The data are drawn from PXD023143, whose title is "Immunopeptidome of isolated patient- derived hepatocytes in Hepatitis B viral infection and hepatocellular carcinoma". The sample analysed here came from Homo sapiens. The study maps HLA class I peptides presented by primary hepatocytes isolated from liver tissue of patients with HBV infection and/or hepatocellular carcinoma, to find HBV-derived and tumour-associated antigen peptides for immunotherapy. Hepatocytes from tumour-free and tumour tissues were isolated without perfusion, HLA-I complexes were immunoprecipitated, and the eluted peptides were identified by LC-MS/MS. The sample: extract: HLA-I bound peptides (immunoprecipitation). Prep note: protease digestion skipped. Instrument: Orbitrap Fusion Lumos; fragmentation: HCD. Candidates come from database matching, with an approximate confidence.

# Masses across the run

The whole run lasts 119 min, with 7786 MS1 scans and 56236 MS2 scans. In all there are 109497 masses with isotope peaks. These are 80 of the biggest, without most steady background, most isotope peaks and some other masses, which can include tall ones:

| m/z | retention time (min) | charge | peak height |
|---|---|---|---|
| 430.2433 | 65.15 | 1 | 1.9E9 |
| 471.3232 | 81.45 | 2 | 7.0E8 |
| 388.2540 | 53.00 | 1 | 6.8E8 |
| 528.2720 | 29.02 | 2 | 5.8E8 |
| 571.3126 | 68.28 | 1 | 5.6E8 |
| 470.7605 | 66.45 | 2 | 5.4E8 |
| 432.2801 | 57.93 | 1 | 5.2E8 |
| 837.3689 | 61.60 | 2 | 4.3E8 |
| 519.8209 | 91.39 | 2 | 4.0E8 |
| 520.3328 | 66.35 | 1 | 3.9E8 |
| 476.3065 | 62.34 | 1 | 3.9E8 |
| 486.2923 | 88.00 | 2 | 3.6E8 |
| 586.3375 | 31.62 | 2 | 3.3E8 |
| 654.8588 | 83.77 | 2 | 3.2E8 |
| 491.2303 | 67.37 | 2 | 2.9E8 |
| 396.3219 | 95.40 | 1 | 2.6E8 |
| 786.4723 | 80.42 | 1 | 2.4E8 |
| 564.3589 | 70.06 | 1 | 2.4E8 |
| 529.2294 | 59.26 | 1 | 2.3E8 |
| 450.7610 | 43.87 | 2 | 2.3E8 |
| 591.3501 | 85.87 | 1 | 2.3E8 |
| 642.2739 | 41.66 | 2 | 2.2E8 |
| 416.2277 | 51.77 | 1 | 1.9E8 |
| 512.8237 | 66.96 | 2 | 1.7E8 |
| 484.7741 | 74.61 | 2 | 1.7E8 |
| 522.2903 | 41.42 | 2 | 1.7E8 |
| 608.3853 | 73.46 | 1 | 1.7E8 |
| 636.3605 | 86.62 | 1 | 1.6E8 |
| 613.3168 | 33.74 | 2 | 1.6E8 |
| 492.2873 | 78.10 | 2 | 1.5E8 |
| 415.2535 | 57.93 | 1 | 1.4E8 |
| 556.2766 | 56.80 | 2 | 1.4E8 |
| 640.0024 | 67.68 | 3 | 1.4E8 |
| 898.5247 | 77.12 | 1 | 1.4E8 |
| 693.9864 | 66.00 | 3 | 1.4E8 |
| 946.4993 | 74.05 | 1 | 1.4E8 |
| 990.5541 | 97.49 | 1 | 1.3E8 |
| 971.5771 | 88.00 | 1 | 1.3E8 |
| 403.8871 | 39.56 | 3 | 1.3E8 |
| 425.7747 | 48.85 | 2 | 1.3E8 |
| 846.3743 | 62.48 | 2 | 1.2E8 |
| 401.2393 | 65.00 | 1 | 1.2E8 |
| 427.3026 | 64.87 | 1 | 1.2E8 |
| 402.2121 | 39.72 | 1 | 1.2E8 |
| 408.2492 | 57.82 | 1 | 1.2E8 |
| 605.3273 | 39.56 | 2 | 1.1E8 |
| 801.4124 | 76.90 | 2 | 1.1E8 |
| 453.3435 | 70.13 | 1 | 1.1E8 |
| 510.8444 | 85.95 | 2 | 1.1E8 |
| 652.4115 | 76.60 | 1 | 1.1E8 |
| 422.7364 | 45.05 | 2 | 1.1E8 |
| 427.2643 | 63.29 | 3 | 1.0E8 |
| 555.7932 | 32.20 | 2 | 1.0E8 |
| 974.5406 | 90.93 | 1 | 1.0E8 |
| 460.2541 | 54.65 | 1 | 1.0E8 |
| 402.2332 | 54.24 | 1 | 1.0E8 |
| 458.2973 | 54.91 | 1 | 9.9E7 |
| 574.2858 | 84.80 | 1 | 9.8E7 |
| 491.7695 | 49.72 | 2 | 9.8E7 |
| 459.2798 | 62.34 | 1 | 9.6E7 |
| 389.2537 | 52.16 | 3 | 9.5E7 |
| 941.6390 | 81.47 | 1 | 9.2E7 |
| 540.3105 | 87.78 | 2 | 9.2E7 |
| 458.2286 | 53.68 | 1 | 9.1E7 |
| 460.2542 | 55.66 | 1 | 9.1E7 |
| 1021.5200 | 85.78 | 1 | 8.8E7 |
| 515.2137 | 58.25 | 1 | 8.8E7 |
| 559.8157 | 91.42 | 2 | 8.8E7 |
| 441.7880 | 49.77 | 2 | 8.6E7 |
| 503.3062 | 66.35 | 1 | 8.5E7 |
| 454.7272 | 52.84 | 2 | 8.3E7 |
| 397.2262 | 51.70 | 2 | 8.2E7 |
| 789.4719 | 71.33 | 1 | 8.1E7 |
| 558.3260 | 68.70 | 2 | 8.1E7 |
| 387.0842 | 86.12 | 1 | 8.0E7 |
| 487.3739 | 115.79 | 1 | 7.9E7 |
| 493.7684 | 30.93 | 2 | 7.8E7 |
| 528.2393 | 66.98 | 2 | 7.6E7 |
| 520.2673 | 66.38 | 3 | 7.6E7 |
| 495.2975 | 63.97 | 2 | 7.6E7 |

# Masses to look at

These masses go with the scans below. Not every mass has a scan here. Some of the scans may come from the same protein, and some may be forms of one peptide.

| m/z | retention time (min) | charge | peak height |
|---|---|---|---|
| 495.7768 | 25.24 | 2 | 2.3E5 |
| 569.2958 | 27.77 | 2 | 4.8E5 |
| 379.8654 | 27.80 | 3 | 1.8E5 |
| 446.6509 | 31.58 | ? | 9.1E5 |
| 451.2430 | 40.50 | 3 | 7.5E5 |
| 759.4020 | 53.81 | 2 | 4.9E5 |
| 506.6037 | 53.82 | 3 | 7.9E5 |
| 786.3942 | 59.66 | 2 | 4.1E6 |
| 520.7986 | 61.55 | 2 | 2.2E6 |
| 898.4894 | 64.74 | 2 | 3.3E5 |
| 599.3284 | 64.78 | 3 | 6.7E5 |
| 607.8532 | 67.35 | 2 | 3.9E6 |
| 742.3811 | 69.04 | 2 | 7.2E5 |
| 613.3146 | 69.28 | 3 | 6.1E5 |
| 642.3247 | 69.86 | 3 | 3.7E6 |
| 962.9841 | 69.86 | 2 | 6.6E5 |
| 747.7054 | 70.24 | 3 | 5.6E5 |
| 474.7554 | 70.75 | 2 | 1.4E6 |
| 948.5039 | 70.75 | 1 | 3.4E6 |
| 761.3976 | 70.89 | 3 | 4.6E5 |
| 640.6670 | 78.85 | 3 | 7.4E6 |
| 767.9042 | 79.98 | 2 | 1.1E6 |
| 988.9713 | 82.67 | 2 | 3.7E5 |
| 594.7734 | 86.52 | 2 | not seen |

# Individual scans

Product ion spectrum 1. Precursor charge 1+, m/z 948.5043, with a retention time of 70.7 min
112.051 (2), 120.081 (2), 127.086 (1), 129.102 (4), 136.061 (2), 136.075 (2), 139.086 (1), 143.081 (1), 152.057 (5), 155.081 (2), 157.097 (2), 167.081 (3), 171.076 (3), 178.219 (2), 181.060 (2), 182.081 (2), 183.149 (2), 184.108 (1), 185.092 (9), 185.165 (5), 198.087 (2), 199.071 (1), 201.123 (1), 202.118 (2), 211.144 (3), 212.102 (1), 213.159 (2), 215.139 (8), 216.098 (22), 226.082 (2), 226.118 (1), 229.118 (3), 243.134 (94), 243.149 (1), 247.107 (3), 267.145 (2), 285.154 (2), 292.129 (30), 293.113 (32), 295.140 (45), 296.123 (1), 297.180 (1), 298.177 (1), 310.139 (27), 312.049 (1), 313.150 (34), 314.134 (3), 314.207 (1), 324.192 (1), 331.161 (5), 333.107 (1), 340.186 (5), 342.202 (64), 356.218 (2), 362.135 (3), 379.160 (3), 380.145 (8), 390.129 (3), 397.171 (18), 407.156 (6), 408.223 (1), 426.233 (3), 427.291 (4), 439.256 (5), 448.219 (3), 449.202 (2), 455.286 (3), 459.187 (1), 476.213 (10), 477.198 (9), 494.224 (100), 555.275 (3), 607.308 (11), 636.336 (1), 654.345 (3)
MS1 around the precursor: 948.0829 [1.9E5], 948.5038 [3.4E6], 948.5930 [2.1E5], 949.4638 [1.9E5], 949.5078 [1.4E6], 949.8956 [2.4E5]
What each peak is: 136.075 (imm(Y)); 157.097 (internal PS-CO); 167.081 (internal PS-H2O); 182.081 (y1); 183.149 (internal IP-CO); 185.092 (internal PS); 185.165 (internal VI-CO); 198.087 (internal SQ-H2O); 201.123 (internal EV-CO); 211.144 (internal IP); 213.159 (internal VI); 215.139 (a2); 216.098 (internal SQ); 229.118 (internal EV); 243.134 (b2); 292.129 (y2-H2O); 295.140 (internal PSQ-H2O); 298.177 (internal IPS); 310.139 (y2); 313.150 (internal PSQ); 314.207 (a3); 342.202 (b3); 379.160 (y3-H2O); 397.171 (y3); 426.233 (internal IPSQ); 427.291 (a4); 439.256 (internal EVIP); 455.286 (b4); 476.213 (y4-H2O); 477.198 (y4-NH3); 494.224 (y4); 607.308 (y5)
Sequence: LEVIPSQY
Confidence: 95%

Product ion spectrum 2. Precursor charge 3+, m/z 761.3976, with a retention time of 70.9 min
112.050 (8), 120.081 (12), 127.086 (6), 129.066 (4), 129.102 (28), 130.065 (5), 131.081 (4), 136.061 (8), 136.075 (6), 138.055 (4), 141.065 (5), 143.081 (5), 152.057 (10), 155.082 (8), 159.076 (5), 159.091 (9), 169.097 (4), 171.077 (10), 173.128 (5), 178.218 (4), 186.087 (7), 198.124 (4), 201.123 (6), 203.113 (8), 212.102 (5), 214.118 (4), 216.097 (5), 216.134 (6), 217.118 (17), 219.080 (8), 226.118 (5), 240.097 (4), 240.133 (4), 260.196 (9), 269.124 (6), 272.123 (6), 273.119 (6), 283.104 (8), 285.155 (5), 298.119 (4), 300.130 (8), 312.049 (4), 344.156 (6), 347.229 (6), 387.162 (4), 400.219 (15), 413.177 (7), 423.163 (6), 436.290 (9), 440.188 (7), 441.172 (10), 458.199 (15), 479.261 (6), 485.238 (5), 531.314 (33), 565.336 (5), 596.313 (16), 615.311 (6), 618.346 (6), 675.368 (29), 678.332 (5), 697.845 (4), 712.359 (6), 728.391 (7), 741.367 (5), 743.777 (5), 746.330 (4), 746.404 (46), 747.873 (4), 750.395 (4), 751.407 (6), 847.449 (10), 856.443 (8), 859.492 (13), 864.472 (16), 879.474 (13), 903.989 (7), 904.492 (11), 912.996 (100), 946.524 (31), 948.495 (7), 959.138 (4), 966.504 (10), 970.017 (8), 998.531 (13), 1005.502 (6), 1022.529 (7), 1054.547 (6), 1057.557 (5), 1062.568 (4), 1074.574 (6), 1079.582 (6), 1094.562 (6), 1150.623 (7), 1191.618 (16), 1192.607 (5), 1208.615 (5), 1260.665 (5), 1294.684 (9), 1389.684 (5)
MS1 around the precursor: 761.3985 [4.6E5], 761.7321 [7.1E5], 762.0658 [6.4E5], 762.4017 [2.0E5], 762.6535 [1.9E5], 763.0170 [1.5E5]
What each peak is: 129.066 (internal AG); 131.081 (a2); 141.065 (b2-H2O); 159.076 (b2); 159.091 (imm(W)); 173.128 (internal SL-CO); 186.087 (internal QG); 198.124 (internal SK-H2O); 201.123 (internal SL); 212.102 (internal NP); 216.097 (internal SQ); 216.134 (internal SK); 260.196 (y2); 269.124 (b3-H2O); 272.123 (internal SPS); 273.119 (internal SQG); 300.130 (internal QGN); 344.156 (b4); 347.229 (y3); 387.162 (internal SQGN); 400.219 (internal QSLA); 436.290 (internal PPLK); 440.188 (b5-H2O); 441.172 (b5-NH3); 458.199 (b5); 531.314 (y5); 565.336 (internal PPLKE); 618.346 (y6); 675.368 (y7); 712.359 (b13++); 728.391 (y8-H2O); 746.404 (y8); 750.395 (y14-H2O++); 859.492 (y9); 864.472 (y16++); 903.989 (y17-H2O++); 904.492 (y17-NH3++); 912.996 (y17++); 946.524 (y10); 970.017 (y18++); 998.531 (y19++); 1005.502 (b10-NH3); 1022.529 (b10); 1057.557 (y11-NH3); 1062.568 (y20++); 1074.574 (y11); 1208.615 (b11); 1260.665 (y12)
Sequence: ASQGNPPLKEWQSLAGSPSSKL
Confidence: 99%

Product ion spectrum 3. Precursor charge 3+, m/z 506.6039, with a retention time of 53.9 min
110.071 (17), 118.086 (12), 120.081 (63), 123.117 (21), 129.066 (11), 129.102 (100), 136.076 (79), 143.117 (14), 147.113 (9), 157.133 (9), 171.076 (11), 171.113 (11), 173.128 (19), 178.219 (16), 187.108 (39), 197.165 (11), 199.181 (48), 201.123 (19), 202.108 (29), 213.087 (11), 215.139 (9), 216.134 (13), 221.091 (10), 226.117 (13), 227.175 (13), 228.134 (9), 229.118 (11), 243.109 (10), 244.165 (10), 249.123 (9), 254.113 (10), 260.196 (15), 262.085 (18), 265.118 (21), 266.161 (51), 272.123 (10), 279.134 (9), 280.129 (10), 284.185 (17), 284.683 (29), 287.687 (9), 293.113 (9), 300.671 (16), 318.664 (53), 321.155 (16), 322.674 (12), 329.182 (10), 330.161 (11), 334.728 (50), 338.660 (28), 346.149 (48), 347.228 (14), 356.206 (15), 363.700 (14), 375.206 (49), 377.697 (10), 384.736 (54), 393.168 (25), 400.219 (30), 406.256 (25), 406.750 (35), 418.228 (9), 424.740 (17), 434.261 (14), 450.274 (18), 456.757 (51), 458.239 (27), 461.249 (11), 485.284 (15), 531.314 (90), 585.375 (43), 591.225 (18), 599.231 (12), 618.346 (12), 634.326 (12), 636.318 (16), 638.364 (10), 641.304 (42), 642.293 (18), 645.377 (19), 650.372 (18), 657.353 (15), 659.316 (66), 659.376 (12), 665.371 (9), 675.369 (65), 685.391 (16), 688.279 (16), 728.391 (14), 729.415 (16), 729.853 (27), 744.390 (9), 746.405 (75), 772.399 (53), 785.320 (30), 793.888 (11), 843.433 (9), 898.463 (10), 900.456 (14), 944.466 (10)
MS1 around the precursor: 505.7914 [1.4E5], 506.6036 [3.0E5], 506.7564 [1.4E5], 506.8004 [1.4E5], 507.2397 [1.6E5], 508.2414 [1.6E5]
Against scan 2, the neutral mass is about 764.38 Da lighter. Recurring here: that scan's y2, y3, y5, y6, y7 and y8. Moved by the same mass, divided by the ion's charge: that scan's b13++ to 330.161 (b5++ here).
What each peak is: 254.113 (internal SPS-H2O); 260.196 (y2); 266.161 (y5++); 272.123 (internal SPS); 300.671 (y6-H2O++); 321.155 (b5-H2O++); 329.182 (y7-H2O++); 330.161 (b5++); 347.228 (y3); 377.697 (b6-H2O++); 400.219 (internal QSLA); 434.261 (y4); 531.314 (y5); 618.346 (y6); 641.304 (b5-H2O); 642.293 (b5-NH3); 657.353 (y7-H2O); 659.316 (b5); 675.369 (y7); 728.391 (y8-H2O); 746.405 (y8); 772.399 (b6); 843.433 (b7); 900.456 (b8)
Sequence: KEWQSLAGSPSSKL
Confidence: 99%

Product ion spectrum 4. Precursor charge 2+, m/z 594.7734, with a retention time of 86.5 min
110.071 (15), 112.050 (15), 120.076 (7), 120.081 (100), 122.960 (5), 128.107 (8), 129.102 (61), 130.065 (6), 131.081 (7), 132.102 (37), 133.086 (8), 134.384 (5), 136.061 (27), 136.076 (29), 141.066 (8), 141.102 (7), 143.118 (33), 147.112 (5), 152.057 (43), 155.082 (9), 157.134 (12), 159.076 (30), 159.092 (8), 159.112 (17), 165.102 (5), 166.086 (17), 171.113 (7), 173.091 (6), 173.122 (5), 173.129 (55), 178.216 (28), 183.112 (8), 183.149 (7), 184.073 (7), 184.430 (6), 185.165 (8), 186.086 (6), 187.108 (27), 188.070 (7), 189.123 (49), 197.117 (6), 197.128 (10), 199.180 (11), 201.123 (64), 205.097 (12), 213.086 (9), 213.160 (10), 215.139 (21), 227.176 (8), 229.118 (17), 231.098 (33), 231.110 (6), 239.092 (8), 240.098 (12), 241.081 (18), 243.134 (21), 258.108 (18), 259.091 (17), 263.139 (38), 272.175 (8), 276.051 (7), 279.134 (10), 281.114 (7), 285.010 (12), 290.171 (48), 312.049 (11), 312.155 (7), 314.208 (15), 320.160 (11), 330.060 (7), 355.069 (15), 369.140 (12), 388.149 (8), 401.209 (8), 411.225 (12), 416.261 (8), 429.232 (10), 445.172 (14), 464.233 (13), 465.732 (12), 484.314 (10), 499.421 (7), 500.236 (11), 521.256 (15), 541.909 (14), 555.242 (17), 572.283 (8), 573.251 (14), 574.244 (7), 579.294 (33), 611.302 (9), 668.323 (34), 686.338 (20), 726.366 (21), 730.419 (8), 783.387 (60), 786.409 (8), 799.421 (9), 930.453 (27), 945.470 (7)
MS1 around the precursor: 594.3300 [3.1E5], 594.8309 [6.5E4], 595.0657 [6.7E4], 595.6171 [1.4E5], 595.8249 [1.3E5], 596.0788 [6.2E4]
What each peak is: 120.081 (imm(F)); 166.086 (y1); 231.098 (a2); 241.081 (b2-H2O); 259.091 (b2); 263.139 (y2); 320.160 (y3); 388.149 (b3-H2O); 445.172 (b4-H2O); 464.233 (internal GFKM); 465.732 (y8++); 579.294 (y5); 726.366 (y6); 783.387 (y7); 930.453 (y8)
Sequence: EEFGFKMGPF
Confidence: 99%

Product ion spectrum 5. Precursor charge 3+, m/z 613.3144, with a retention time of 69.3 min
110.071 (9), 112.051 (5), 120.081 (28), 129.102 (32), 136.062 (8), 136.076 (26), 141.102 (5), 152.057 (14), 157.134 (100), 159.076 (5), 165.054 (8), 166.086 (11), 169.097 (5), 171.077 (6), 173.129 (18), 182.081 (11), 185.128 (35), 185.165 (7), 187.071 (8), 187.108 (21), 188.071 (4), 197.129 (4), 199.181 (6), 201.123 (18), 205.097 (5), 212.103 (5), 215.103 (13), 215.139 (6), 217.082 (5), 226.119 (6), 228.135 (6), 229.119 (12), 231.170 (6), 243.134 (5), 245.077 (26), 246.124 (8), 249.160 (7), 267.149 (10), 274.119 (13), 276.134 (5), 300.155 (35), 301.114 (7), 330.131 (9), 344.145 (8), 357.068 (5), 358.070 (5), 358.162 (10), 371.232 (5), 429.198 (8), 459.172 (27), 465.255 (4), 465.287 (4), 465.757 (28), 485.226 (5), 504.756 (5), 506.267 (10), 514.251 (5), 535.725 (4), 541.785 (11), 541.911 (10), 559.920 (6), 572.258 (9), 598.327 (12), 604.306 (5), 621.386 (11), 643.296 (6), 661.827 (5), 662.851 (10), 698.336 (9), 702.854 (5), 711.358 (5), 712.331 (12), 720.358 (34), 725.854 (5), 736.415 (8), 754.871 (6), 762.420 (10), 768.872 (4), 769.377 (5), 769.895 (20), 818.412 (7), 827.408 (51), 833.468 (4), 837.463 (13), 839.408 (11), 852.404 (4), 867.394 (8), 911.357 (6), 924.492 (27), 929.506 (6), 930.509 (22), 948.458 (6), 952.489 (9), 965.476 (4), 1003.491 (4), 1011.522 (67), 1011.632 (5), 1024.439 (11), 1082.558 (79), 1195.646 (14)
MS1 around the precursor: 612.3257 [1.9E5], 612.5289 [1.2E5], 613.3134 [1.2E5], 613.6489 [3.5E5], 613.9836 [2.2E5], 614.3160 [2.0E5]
What each peak is: 110.071 (imm(H)); 157.134 (a2); 159.076 (internal AS); 185.128 (b2); 187.108 (internal DV-CO); 201.123 (internal LD-CO); 215.103 (internal DV); 215.139 (internal EI-CO); 217.082 (internal TD); 229.119 (internal LD); 231.170 (y2); 243.134 (internal EI); 245.077 (internal DE); 300.155 (b3); 330.131 (internal DVD); 344.145 (internal VDE); 358.162 (internal DEI); 429.198 (internal DEIA); 459.172 (internal DVDE); 465.287 (y4); 506.267 (y9++); 514.251 (b5); 541.785 (y10++); 598.327 (y11++); 621.386 (y5); 643.296 (b6); 662.851 (y12++); 711.358 (y13-H2O++); 720.358 (y13++); 736.415 (y6); 769.895 (y14++); 818.412 (y15-H2O++); 827.408 (b8); 837.463 (y7); 852.404 (b16-NH3++); 924.492 (y8); 1011.522 (y9); 1082.558 (y10); 1195.646 (y11)
Sequence: ALDVDEIASSTDRPHLV
Confidence: 99%

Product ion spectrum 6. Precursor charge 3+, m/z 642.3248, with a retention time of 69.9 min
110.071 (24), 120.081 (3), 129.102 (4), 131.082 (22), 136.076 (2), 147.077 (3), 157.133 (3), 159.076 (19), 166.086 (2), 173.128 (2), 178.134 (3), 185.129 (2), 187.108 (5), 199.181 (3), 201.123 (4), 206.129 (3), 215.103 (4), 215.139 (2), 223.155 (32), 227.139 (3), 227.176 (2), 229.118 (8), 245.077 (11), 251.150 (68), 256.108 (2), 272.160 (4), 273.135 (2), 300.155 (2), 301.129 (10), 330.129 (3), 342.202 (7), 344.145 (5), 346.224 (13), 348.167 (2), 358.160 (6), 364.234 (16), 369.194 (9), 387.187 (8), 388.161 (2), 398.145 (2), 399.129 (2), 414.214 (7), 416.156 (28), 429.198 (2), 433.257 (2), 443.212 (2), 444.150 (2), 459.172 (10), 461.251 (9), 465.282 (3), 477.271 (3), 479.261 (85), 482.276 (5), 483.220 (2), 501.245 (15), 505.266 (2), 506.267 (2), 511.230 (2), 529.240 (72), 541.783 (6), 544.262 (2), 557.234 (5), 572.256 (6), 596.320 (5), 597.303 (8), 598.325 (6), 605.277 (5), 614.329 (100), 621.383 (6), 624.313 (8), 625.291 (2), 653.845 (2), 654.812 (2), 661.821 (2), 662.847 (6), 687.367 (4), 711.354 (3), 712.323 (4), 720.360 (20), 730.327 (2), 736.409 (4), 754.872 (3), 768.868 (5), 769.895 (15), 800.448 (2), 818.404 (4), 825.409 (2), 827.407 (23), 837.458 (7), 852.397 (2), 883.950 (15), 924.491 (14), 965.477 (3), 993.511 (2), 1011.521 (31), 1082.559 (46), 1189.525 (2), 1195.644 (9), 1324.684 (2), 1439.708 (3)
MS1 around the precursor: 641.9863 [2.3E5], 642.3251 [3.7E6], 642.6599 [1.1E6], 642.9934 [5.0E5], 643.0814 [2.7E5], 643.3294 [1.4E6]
Against scan 5, this peptide measures about 87.03 Da heavier. Recurring here: that scan's y9++, y10, y10++, y11, y11++, y12++, y13++ and y14++. Shifted by that mass: that scan's b2 to 272.160 (b3 here), b3 to 387.187 (b4 here), b6 to 730.327 (b7 here).
What each peak is: 110.071 (imm(H)); 131.082 (a2); 159.076 (b2); 272.160 (b3); 300.155 (internal ALD); 330.129 (internal DVD); 344.145 (internal VDE); 358.160 (internal DEI); 387.187 (b4); 429.198 (internal DEIA); 443.212 (internal LDVD); 459.172 (internal DVDE); 465.282 (y4); 506.267 (y9++); 541.783 (y10++); 598.325 (y11++); 621.383 (y5); 653.845 (y12-H2O++); 662.847 (y12++); 711.354 (y13-H2O++); 720.360 (y13++); 730.327 (b7); 736.409 (y6); 769.895 (y14++); 818.404 (y15-H2O++); 827.407 (y15++); 837.458 (y7); 883.950 (y16++); 924.491 (y8); 993.511 (y9-H2O); 1011.521 (y9); 1082.559 (y10); 1195.644 (y11); 1324.684 (y12); 1439.708 (y13)
Sequence: SALDVDEIASSTDRPHLV
Confidence: 99%

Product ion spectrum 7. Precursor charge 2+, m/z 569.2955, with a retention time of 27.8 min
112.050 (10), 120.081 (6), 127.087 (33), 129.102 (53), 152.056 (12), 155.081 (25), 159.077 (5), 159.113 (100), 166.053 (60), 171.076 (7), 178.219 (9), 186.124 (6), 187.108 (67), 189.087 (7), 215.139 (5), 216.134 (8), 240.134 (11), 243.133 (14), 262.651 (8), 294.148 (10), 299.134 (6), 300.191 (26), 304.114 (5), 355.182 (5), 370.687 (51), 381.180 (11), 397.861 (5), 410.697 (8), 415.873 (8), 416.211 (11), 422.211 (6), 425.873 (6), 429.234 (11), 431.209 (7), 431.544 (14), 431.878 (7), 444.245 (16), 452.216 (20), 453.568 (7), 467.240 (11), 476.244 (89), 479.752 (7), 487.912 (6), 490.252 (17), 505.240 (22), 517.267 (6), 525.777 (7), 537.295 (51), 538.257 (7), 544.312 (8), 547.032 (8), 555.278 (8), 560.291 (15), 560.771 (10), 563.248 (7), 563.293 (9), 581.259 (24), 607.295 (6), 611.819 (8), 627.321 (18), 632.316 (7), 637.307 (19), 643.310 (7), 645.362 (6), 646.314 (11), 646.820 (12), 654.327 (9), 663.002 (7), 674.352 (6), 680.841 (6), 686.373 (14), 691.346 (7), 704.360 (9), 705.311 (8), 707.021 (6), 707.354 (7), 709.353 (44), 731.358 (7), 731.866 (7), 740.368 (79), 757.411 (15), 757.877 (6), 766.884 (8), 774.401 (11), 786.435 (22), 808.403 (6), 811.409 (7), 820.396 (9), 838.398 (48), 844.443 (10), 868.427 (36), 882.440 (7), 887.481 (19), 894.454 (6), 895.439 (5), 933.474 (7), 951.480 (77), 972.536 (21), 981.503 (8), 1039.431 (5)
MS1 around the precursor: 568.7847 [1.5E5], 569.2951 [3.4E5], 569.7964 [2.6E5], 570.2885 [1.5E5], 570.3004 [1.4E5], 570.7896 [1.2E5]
What each peak is: 159.077 (internal AS); 159.113 (a2); 166.053 (y1); 187.108 (b2); 215.139 (internal LE-CO); 216.134 (internal SK); 243.133 (internal LE); 294.148 (y2); 300.191 (b3); 355.182 (y6++); 381.180 (y3); 410.697 (y7-H2O++); 416.211 (internal KEAS); 429.234 (b4); 444.245 (y8-CH4SO++); 452.216 (y4); 467.240 (y8-H2O++); 476.244 (y8++); 517.267 (y9-NH3++); 525.777 (y9++); 537.295 (prec-CH4SO++); 560.291 (prec-H2O++); 563.248 (y5-H2O); 581.259 (y5); 686.373 (b6); 691.346 (y6-H2O); 709.353 (y6); 757.411 (b7); 774.401 (y7-CH4SO); 838.398 (y7); 844.443 (b8); 887.481 (y8-CH4SO); 933.474 (y8-H2O); 951.480 (y8); 972.536 (b9)
Sequence: SVLEKEASKM(ox)
Confidence: 99%

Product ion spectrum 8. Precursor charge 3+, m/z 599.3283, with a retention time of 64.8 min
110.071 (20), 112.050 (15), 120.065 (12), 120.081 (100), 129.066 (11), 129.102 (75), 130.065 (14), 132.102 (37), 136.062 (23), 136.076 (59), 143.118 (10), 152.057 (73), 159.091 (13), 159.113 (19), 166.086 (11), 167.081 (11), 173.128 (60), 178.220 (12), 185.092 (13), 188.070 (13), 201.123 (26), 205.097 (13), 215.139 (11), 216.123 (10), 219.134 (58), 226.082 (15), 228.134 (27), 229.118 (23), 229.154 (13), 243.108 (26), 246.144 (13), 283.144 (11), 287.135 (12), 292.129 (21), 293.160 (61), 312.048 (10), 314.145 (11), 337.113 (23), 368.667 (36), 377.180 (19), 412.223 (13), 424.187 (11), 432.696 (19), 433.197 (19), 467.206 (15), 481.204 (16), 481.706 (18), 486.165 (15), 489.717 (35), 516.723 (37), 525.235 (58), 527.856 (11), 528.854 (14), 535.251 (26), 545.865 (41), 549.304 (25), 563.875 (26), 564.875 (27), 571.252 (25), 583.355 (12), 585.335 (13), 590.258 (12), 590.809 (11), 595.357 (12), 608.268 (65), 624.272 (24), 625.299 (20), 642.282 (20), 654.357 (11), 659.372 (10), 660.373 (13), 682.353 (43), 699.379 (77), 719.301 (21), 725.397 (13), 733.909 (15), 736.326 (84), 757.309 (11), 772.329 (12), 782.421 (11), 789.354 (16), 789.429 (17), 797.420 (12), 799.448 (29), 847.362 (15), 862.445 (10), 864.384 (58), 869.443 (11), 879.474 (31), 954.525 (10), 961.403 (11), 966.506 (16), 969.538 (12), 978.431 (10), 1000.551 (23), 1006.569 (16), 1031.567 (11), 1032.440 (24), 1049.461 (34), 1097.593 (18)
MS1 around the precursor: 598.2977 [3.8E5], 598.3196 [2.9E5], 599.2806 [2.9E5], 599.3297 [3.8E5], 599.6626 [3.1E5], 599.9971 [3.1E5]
What each peak is: 132.102 (y1); 159.091 (imm(W)); 201.123 (y2-H2O); 219.134 (y2); 549.304 (y9++); 585.335 (b6); 682.353 (b7-NH3); 699.379 (b7); 725.397 (b13++); 789.429 (b14++); 1000.551 (y8); 1006.569 (b10); 1097.593 (y9)
Sequence: KLASQGNPPLKEWQSL
Confidence: 90%

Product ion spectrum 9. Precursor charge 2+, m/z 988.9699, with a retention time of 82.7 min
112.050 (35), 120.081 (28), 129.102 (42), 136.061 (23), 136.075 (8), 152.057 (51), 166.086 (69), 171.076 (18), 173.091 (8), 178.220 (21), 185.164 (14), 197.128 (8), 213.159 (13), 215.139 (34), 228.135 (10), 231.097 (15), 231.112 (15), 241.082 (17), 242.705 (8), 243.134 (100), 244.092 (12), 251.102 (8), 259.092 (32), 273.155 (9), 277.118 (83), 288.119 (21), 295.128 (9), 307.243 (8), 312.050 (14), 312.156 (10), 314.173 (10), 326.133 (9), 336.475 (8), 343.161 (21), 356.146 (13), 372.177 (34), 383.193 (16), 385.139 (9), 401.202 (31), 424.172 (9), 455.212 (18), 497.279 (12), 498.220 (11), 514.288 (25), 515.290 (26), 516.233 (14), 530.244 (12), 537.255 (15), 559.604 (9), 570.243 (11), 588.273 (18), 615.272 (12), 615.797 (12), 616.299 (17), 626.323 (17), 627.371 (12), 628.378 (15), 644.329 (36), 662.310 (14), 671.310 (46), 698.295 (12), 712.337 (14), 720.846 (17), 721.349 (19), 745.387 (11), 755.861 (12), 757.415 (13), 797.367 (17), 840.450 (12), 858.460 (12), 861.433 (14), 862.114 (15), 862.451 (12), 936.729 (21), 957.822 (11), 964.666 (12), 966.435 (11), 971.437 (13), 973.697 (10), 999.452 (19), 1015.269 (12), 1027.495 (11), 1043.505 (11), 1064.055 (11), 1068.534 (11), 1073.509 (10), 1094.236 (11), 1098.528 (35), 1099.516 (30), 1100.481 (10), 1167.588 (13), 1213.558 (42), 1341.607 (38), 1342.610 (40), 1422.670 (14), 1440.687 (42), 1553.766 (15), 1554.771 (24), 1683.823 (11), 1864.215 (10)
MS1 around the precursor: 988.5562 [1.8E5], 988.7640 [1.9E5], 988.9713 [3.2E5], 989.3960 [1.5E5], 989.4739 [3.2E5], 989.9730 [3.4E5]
What each peak is: 120.081 (imm(F)); 166.086 (y1); 215.139 (a2); 243.134 (b2); 273.155 (internal GSK); 277.118 (y2-H2O); 295.128 (y2); 343.161 (internal VDQ); 356.146 (internal PEE); 372.177 (b3); 424.172 (y3); 455.212 (internal PEEV); 498.220 (b5-H2O); 516.233 (b5); 537.255 (y4); 570.243 (internal PEEVD); 644.329 (b6); 662.310 (b12-H2O++); 671.310 (b12++); 698.295 (internal PEEVDQ); 712.337 (b13-NH3++); 720.846 (b13++); 721.349 (b13++ 13C); 1098.528 (b10); 1213.558 (b11); 1341.607 (b12); 1342.610 (b12 13C); 1422.670 (b13-H2O); 1440.687 (b13); 1553.766 (b14); 1554.771 (b14 13C)
Sequence: LEEGSKPEEVDQVLEEF
Confidence: 99%

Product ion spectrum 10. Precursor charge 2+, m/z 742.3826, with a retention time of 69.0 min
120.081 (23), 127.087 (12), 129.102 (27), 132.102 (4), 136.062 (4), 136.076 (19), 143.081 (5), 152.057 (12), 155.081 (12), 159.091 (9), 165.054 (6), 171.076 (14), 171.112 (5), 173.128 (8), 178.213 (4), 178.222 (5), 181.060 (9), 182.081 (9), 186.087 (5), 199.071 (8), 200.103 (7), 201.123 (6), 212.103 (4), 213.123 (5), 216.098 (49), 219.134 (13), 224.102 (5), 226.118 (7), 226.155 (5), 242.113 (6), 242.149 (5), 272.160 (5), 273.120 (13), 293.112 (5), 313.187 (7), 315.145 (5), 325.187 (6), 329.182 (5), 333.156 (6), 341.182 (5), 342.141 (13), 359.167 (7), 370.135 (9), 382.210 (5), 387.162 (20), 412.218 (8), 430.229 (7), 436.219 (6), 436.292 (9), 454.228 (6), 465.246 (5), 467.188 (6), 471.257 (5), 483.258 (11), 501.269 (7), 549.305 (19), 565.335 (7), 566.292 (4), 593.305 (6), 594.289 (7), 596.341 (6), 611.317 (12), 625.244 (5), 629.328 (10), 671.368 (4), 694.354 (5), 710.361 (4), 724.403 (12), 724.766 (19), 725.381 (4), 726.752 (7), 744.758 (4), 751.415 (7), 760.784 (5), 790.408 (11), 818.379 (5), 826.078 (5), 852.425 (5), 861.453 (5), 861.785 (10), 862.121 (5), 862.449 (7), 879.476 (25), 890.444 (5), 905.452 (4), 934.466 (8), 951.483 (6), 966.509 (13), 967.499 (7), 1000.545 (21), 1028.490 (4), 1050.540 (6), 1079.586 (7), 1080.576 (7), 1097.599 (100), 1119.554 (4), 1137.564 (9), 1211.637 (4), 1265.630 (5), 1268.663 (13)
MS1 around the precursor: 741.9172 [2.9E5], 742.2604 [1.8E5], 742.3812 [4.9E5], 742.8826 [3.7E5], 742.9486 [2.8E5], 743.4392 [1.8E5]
Against scan 8, the neutral mass is about 312.21 Da lighter. Shared peaks include that scan's y1, y2, y8, y9 and y9++. Moved by the same mass: that scan's b6 to 273.120 (b3 here), b7 to 387.162 (b4 here), b10 to 694.354 (b7 here).
What each peak is: 132.102 (y1); 159.091 (imm(W)); 199.071 (b2-NH3); 201.123 (y2-H2O); 216.098 (b2); 219.134 (y2); 273.120 (b3); 329.182 (y3-H2O); 359.167 (a4); 370.135 (b4-NH3); 387.162 (b4); 436.292 (internal PPLK); 467.188 (b5-NH3); 549.305 (y9++); 565.335 (internal PPLKE); 694.354 (b7); 751.415 (internal PPLKEW); 790.408 (y6); 934.466 (b9-NH3); 951.483 (b9); 1000.545 (y8); 1079.586 (y9-H2O); 1080.576 (y9-NH3); 1097.599 (y9); 1119.554 (b10-H2O); 1137.564 (b10); 1211.637 (y10); 1265.630 (b11); 1268.663 (y11)
Sequence: SQGNPPLKEWQSL
Confidence: 99%

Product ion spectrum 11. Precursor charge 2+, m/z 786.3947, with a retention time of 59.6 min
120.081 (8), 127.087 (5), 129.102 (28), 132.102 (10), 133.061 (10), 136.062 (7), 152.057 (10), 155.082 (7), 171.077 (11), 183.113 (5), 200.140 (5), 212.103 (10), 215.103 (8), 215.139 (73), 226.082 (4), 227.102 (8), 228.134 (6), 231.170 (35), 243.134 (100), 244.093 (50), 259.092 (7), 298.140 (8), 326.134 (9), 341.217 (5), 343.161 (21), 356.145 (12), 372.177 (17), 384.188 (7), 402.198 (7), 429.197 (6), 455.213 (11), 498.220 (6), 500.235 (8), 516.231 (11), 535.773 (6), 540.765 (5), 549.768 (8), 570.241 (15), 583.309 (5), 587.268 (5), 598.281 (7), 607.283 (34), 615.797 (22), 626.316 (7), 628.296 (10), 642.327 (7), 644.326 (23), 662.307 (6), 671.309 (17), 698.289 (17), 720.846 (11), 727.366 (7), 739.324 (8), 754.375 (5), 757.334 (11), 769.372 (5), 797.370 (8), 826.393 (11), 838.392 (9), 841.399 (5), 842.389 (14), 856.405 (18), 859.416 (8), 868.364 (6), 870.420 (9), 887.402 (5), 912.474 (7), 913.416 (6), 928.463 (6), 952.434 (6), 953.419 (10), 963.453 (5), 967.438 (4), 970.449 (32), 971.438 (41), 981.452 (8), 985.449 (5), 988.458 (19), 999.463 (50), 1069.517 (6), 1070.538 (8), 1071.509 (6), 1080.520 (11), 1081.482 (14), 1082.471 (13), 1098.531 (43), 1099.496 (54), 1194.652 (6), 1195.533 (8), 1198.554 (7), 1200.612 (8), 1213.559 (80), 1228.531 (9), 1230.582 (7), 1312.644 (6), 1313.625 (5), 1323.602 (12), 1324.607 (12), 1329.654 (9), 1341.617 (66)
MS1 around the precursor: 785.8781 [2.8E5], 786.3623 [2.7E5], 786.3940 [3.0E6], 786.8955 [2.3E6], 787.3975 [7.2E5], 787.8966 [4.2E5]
Compared with scan 9, the neutral mass is about 405.15 Da lighter. The peaks in common include scan 9's b3, b5, b6, b10, b11, b12, b12++ and b13++. Shifted by that mass: scan 9's y4 to 132.102 (y1 here).
What each peak is: 132.102 (y1); 200.140 (internal QV-CO); 215.103 (internal VD); 215.139 (a2); 227.102 (internal PE); 228.134 (internal QV); 231.170 (y2); 243.134 (b2); 244.093 (internal DQ); 259.092 (internal EE); 341.217 (y3-H2O); 343.161 (internal VDQ); 356.145 (internal PEE); 372.177 (b3); 402.198 (internal EGSK); 429.197 (b4); 455.213 (internal PEEV); 498.220 (b5-H2O); 500.235 (b9++); 516.231 (b5); 540.765 (b10-H2O++); 549.768 (b10++); 570.241 (internal PEEVD); 598.281 (b11-H2O++); 607.283 (b11++); 626.316 (b6-H2O); 644.326 (b6); 662.307 (b12-H2O++); 671.309 (b12++); 720.846 (b13++); 870.420 (b8); 928.463 (y8); 981.452 (b9-H2O); 999.463 (b9); 1070.538 (a10); 1080.520 (b10-H2O); 1098.531 (b10); 1200.612 (y11); 1213.559 (b11); 1313.625 (a12); 1323.602 (b12-H2O); 1324.607 (b12-H2O 13C); 1329.654 (y12); 1341.617 (b12)
Sequence: LEEGSKPEEVDQVL
Confidence: 99%

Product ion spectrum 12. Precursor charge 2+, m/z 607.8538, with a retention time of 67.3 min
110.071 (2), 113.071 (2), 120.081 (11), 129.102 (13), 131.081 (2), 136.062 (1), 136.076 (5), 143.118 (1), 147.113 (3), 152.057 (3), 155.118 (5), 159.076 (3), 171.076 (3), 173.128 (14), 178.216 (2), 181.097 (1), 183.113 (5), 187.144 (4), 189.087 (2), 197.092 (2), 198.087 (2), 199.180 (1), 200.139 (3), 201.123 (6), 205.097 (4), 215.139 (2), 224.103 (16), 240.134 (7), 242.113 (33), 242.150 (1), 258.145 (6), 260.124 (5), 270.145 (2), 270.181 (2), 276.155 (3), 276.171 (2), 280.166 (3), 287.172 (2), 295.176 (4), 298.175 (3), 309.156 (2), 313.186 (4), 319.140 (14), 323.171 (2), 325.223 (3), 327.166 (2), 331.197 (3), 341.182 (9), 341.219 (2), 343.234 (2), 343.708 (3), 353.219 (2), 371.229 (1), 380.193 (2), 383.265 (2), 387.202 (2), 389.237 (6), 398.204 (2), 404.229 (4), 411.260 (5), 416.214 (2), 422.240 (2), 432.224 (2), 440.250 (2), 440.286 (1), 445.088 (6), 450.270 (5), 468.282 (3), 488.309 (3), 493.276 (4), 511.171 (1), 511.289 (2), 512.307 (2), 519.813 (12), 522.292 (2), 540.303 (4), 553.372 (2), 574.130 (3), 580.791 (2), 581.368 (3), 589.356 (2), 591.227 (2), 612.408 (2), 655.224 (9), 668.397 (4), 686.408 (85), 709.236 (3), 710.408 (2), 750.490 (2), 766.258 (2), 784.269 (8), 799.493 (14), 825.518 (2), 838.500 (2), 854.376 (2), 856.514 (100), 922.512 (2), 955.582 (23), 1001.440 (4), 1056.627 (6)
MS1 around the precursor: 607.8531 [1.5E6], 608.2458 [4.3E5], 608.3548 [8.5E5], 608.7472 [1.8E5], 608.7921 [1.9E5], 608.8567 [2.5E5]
What each peak is: 129.102 (y1-H2O); 131.081 (a2); 147.113 (y1); 159.076 (b2); 171.076 (internal ST-H2O); 173.128 (internal TV-CO); 183.113 (internal TV-H2O); 189.087 (internal ST); 201.123 (internal TV); 242.113 (b3-H2O); 258.145 (y2-H2O); 260.124 (b3); 270.181 (internal VGL); 276.155 (y2); 280.166 (internal PTV-H2O); 298.175 (internal PTV); 341.182 (b4-H2O); 343.708 (y6++); 371.229 (y3-H2O); 389.237 (y3); 398.204 (b5-H2O); 411.260 (internal LPTV); 416.214 (b5); 488.309 (y4); 511.289 (b6-H2O); 519.813 (y10-H2O++); 540.303 (internal PTVLE); 589.356 (y5); 668.397 (y6-H2O); 686.408 (y6); 799.493 (y7); 838.500 (y8-H2O); 856.514 (y8); 955.582 (y9); 1056.627 (y10)
Sequence: ASTVGLPTVLEK
Confidence: 99%

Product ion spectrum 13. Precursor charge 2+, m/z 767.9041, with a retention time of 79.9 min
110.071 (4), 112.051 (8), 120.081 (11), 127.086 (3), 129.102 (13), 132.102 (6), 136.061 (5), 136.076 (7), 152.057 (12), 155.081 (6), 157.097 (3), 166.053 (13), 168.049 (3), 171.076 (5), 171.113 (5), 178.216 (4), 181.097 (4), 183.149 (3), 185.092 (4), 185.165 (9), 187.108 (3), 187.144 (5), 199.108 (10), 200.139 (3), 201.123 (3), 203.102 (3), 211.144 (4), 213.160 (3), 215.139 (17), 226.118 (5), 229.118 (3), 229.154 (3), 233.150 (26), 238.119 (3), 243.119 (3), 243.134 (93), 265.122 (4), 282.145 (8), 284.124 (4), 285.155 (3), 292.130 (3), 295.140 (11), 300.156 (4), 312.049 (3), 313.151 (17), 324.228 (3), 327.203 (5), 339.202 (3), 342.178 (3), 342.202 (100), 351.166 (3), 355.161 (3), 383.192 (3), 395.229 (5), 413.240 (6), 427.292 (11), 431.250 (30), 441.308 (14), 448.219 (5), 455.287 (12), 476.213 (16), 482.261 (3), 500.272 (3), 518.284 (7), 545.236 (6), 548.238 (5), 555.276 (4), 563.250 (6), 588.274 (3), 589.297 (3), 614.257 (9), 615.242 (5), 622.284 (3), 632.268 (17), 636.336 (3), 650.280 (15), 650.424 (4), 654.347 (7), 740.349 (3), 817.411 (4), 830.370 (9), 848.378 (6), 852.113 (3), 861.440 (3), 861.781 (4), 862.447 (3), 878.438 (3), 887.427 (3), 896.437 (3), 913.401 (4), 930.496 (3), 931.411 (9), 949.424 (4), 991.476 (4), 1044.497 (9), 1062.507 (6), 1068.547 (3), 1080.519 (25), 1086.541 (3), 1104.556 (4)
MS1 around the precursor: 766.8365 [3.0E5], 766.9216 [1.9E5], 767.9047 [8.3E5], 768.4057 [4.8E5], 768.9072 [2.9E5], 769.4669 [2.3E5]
Relative to scan 1, the neutral mass is about 586.30 Da heavier. The peaks in common include scan 1's b2, b3 and b4. Shifted by that mass: scan 1's y2 to 896.437 (y8 here), y4 to 1080.519 (y10 here).
What each peak is: 132.102 (y1); 136.076 (imm(Y)); 157.097 (internal PS-CO); 171.113 (internal PT-CO); 181.097 (internal PT-H2O); 183.149 (internal IP-CO); 185.092 (internal PS); 185.165 (internal VI-CO); 199.108 (internal PT); 201.123 (internal EV-CO); 203.102 (internal TT); 211.144 (internal IP); 213.160 (internal VI); 215.139 (a2); 229.118 (internal EV); 233.150 (y2); 243.134 (b2); 282.145 (internal PTT-H2O); 292.130 (internal QY); 295.140 (internal PSQ-H2O); 300.156 (internal PTT); 313.151 (internal PSQ); 342.202 (b3); 413.240 (y4-H2O); 427.292 (a4); 431.250 (y4); 455.287 (b4); 476.213 (internal PSQY); 500.272 (y5-H2O); 518.284 (y5); 563.250 (internal PSQYS); 650.280 (internal PSQYSS); 896.437 (y8); 930.496 (b8); 1062.507 (y10-H2O); 1080.519 (y10); 1086.541 (b10-H2O); 1104.556 (b10)
Sequence: LEVIPSQYSSPTTI
Confidence: 99%

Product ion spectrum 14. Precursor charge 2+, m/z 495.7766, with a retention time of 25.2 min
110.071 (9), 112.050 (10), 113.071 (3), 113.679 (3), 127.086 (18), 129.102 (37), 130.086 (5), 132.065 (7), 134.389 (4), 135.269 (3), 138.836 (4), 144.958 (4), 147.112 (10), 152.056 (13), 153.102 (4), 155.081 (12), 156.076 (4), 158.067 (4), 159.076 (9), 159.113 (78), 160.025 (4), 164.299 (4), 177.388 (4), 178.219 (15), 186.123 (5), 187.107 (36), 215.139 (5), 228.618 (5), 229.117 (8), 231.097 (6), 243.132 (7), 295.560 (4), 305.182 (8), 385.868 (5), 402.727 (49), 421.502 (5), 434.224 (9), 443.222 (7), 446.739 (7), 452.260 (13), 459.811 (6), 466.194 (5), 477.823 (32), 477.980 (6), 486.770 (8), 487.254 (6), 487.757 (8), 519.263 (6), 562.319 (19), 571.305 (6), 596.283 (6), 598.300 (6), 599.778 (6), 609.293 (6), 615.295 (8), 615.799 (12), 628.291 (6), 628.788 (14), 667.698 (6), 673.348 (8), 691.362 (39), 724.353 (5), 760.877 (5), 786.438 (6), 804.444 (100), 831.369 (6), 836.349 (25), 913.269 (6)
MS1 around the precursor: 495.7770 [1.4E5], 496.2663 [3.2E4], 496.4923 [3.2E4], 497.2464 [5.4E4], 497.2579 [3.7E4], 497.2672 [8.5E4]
Against scan 7, the neutral mass is about 147.04 Da lighter. Recurring here: that scan's b2. Shifted by that mass: that scan's y2 to 147.112 (y1 here), y4 to 305.182 (y3 here), y5 to 434.224 (y4 here), y6 to 562.319 (y5 here), y7 to 691.362 (y6 here).
What each peak is: 129.102 (y1-H2O); 130.086 (y1-NH3); 147.112 (y1); 159.076 (internal AS); 159.113 (a2); 187.107 (b2); 215.139 (internal LE-CO); 243.132 (internal LE); 305.182 (y3); 402.727 (y7++); 434.224 (y4); 452.260 (y8++); 486.770 (prec-H2O++); 562.319 (y5); 673.348 (y6-H2O); 691.362 (y6); 786.438 (y7-H2O); 804.444 (y7)
Sequence: SVLEKEASK
Confidence: 99%

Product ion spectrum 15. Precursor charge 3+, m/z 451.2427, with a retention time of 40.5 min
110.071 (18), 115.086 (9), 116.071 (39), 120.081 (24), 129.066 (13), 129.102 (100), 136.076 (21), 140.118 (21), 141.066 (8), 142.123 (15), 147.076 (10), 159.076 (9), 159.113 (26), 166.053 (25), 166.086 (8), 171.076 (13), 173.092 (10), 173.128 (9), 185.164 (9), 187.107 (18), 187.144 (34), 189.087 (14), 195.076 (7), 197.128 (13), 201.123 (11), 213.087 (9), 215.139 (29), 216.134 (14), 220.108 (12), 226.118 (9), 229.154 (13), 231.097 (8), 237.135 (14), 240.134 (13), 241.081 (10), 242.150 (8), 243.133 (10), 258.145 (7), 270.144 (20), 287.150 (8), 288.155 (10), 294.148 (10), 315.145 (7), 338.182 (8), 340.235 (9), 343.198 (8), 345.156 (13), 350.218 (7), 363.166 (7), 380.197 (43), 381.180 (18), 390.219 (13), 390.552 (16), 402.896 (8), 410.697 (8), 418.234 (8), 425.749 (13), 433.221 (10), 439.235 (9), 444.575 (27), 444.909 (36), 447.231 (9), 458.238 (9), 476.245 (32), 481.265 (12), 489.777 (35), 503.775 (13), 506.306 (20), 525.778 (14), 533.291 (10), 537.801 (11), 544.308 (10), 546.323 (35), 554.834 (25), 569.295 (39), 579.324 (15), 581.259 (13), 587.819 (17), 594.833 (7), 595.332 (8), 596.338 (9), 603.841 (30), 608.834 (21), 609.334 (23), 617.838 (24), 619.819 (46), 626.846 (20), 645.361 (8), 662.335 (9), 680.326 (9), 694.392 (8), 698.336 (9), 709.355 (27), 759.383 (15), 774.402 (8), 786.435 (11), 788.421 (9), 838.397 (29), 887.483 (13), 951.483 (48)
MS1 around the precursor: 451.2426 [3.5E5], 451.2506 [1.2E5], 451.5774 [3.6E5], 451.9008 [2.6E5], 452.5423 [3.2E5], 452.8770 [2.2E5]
Relative to scan 7, this peptide measures about 214.13 Da heavier. The peaks in common include scan 7's y2, y3, y5, y6, y7, y8, y8++ and y9++.
What each peak is: 166.053 (y1); 187.144 (a2); 197.128 (b2-H2O); 215.139 (b2); 270.144 (internal TSV-H2O); 288.155 (internal TSV); 294.148 (y2); 363.166 (y3-H2O); 381.180 (y3); 410.697 (y7-H2O++); 476.245 (y8++); 525.778 (y9++); 569.295 (y10++); 581.259 (y5); 587.819 (y11-CH4SO++); 619.819 (y11++); 645.361 (y6-CH4SO); 709.355 (y6); 774.402 (y7-CH4SO); 838.397 (y7); 887.483 (y8-CH4SO); 951.483 (y8)
Sequence: ITSVLEKEASKM(ox)
Confidence: 99%

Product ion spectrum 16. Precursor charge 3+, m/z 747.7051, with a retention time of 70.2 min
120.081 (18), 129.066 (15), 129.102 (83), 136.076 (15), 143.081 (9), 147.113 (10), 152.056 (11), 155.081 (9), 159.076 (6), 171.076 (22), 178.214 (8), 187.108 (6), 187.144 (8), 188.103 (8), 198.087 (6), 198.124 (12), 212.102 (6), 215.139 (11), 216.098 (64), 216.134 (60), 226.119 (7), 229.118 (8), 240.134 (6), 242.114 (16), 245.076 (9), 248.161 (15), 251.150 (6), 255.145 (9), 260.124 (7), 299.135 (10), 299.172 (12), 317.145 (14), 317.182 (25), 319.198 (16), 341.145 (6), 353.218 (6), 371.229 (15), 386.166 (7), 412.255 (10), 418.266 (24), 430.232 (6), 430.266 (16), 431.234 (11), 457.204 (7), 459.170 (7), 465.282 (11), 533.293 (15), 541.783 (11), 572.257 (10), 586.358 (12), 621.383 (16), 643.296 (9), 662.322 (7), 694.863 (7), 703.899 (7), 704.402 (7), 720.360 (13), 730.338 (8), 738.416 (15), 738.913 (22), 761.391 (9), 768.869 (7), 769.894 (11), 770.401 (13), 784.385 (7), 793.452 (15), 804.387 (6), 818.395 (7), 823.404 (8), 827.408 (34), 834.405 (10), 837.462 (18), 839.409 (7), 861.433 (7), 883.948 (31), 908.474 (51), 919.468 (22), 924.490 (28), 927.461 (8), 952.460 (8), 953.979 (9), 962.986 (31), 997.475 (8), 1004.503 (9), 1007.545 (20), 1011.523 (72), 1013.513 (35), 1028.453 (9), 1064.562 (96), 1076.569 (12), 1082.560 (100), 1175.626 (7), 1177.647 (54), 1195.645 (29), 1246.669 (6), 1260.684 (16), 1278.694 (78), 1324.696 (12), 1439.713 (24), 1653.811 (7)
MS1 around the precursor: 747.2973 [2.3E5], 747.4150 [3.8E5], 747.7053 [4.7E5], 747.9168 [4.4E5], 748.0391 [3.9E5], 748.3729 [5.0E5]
Compared with scan 6, this peptide measures about 316.14 Da heavier. Recurring here: that scan's y10++, y11, y12, y13, y13++, y14++, y15++ and y16++.
What each peak is: 159.076 (internal SA); 188.103 (a2); 198.087 (b2-H2O); 216.098 (b2); 229.118 (internal LD); 242.114 (internal TSA-H2O); 245.076 (internal DE); 251.150 (internal HL); 260.124 (internal TSA); 299.135 (b3-H2O); 317.145 (b3); 386.166 (b4-H2O); 457.204 (b5-H2O); 459.170 (internal DVDE); 465.282 (y4); 541.783 (y10++); 621.383 (y5); 720.360 (y13++); 769.894 (y14++); 770.401 (y14++ 13C); 784.385 (b8-H2O); 818.395 (y15-H2O++); 827.408 (y15++); 837.462 (y7); 883.948 (y16++); 919.468 (y17++); 924.490 (y8); 953.979 (y18-H2O++); 962.986 (y18++); 1004.503 (y19-H2O++); 1011.523 (y9); 1013.513 (y19++); 1028.453 (b10-H2O); 1082.560 (y10); 1195.645 (y11); 1324.696 (y12); 1439.713 (y13); 1653.811 (y15)
Sequence: TNTSALDVDEIASSTDRPHLV
Confidence: 99%

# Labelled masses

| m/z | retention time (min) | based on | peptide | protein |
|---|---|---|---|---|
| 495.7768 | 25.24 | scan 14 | SVLEKEASK | EHHADH |
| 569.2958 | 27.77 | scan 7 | SVLEKEASKM(ox) | EHHADH |
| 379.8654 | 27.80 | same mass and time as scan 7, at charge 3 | SVLEKEASKM(ox) | EHHADH |
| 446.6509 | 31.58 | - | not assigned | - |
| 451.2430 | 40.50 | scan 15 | ITSVLEKEASKM(ox) | EHHADH |
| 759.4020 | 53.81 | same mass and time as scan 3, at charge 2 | KEWQSLAGSPSSKL | EHHADH |
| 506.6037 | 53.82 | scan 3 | KEWQSLAGSPSSKL | EHHADH |
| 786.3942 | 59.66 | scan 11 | LEEGSKPEEVDQVL | EHHADH |
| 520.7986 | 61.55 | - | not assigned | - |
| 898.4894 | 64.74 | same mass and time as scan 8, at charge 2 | KLASQGNPPLKEWQSL | EHHADH |
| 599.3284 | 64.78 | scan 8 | KLASQGNPPLKEWQSL | EHHADH |
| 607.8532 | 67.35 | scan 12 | ASTVGLPTVLEK | EHHADH |
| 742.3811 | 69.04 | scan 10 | SQGNPPLKEWQSL | EHHADH |
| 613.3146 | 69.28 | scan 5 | ALDVDEIASSTDRPHLV | EHHADH |
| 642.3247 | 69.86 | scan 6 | SALDVDEIASSTDRPHLV | EHHADH |
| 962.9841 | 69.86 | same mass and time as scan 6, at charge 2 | SALDVDEIASSTDRPHLV | EHHADH |
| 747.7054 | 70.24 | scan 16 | TNTSALDVDEIASSTDRPHLV | EHHADH |
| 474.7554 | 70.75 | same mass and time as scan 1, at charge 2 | LEVIPSQY | EHHADH |
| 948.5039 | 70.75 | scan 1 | LEVIPSQY | EHHADH |
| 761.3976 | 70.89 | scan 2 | ASQGNPPLKEWQSLAGSPSSKL | EHHADH |
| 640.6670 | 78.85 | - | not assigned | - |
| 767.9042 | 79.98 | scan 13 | LEVIPSQYSSPTTI | EHHADH |
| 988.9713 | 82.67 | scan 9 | LEEGSKPEEVDQVLEEF | EHHADH |
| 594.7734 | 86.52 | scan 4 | EEFGFKMGPF | EHHADH |

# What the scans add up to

- Scans 1, 2, 3, 4, 5, 6, 7, 8, 9, 10, 11, 12, 13, 14, 15 and 16: 16 peptides of Peroxisomal bifunctional enzyme (EHHADH, Q08426). These scans cover residues 340-351, 408-428, 443-456, 496-519, 667-678 and 700-723 of its 723 residues.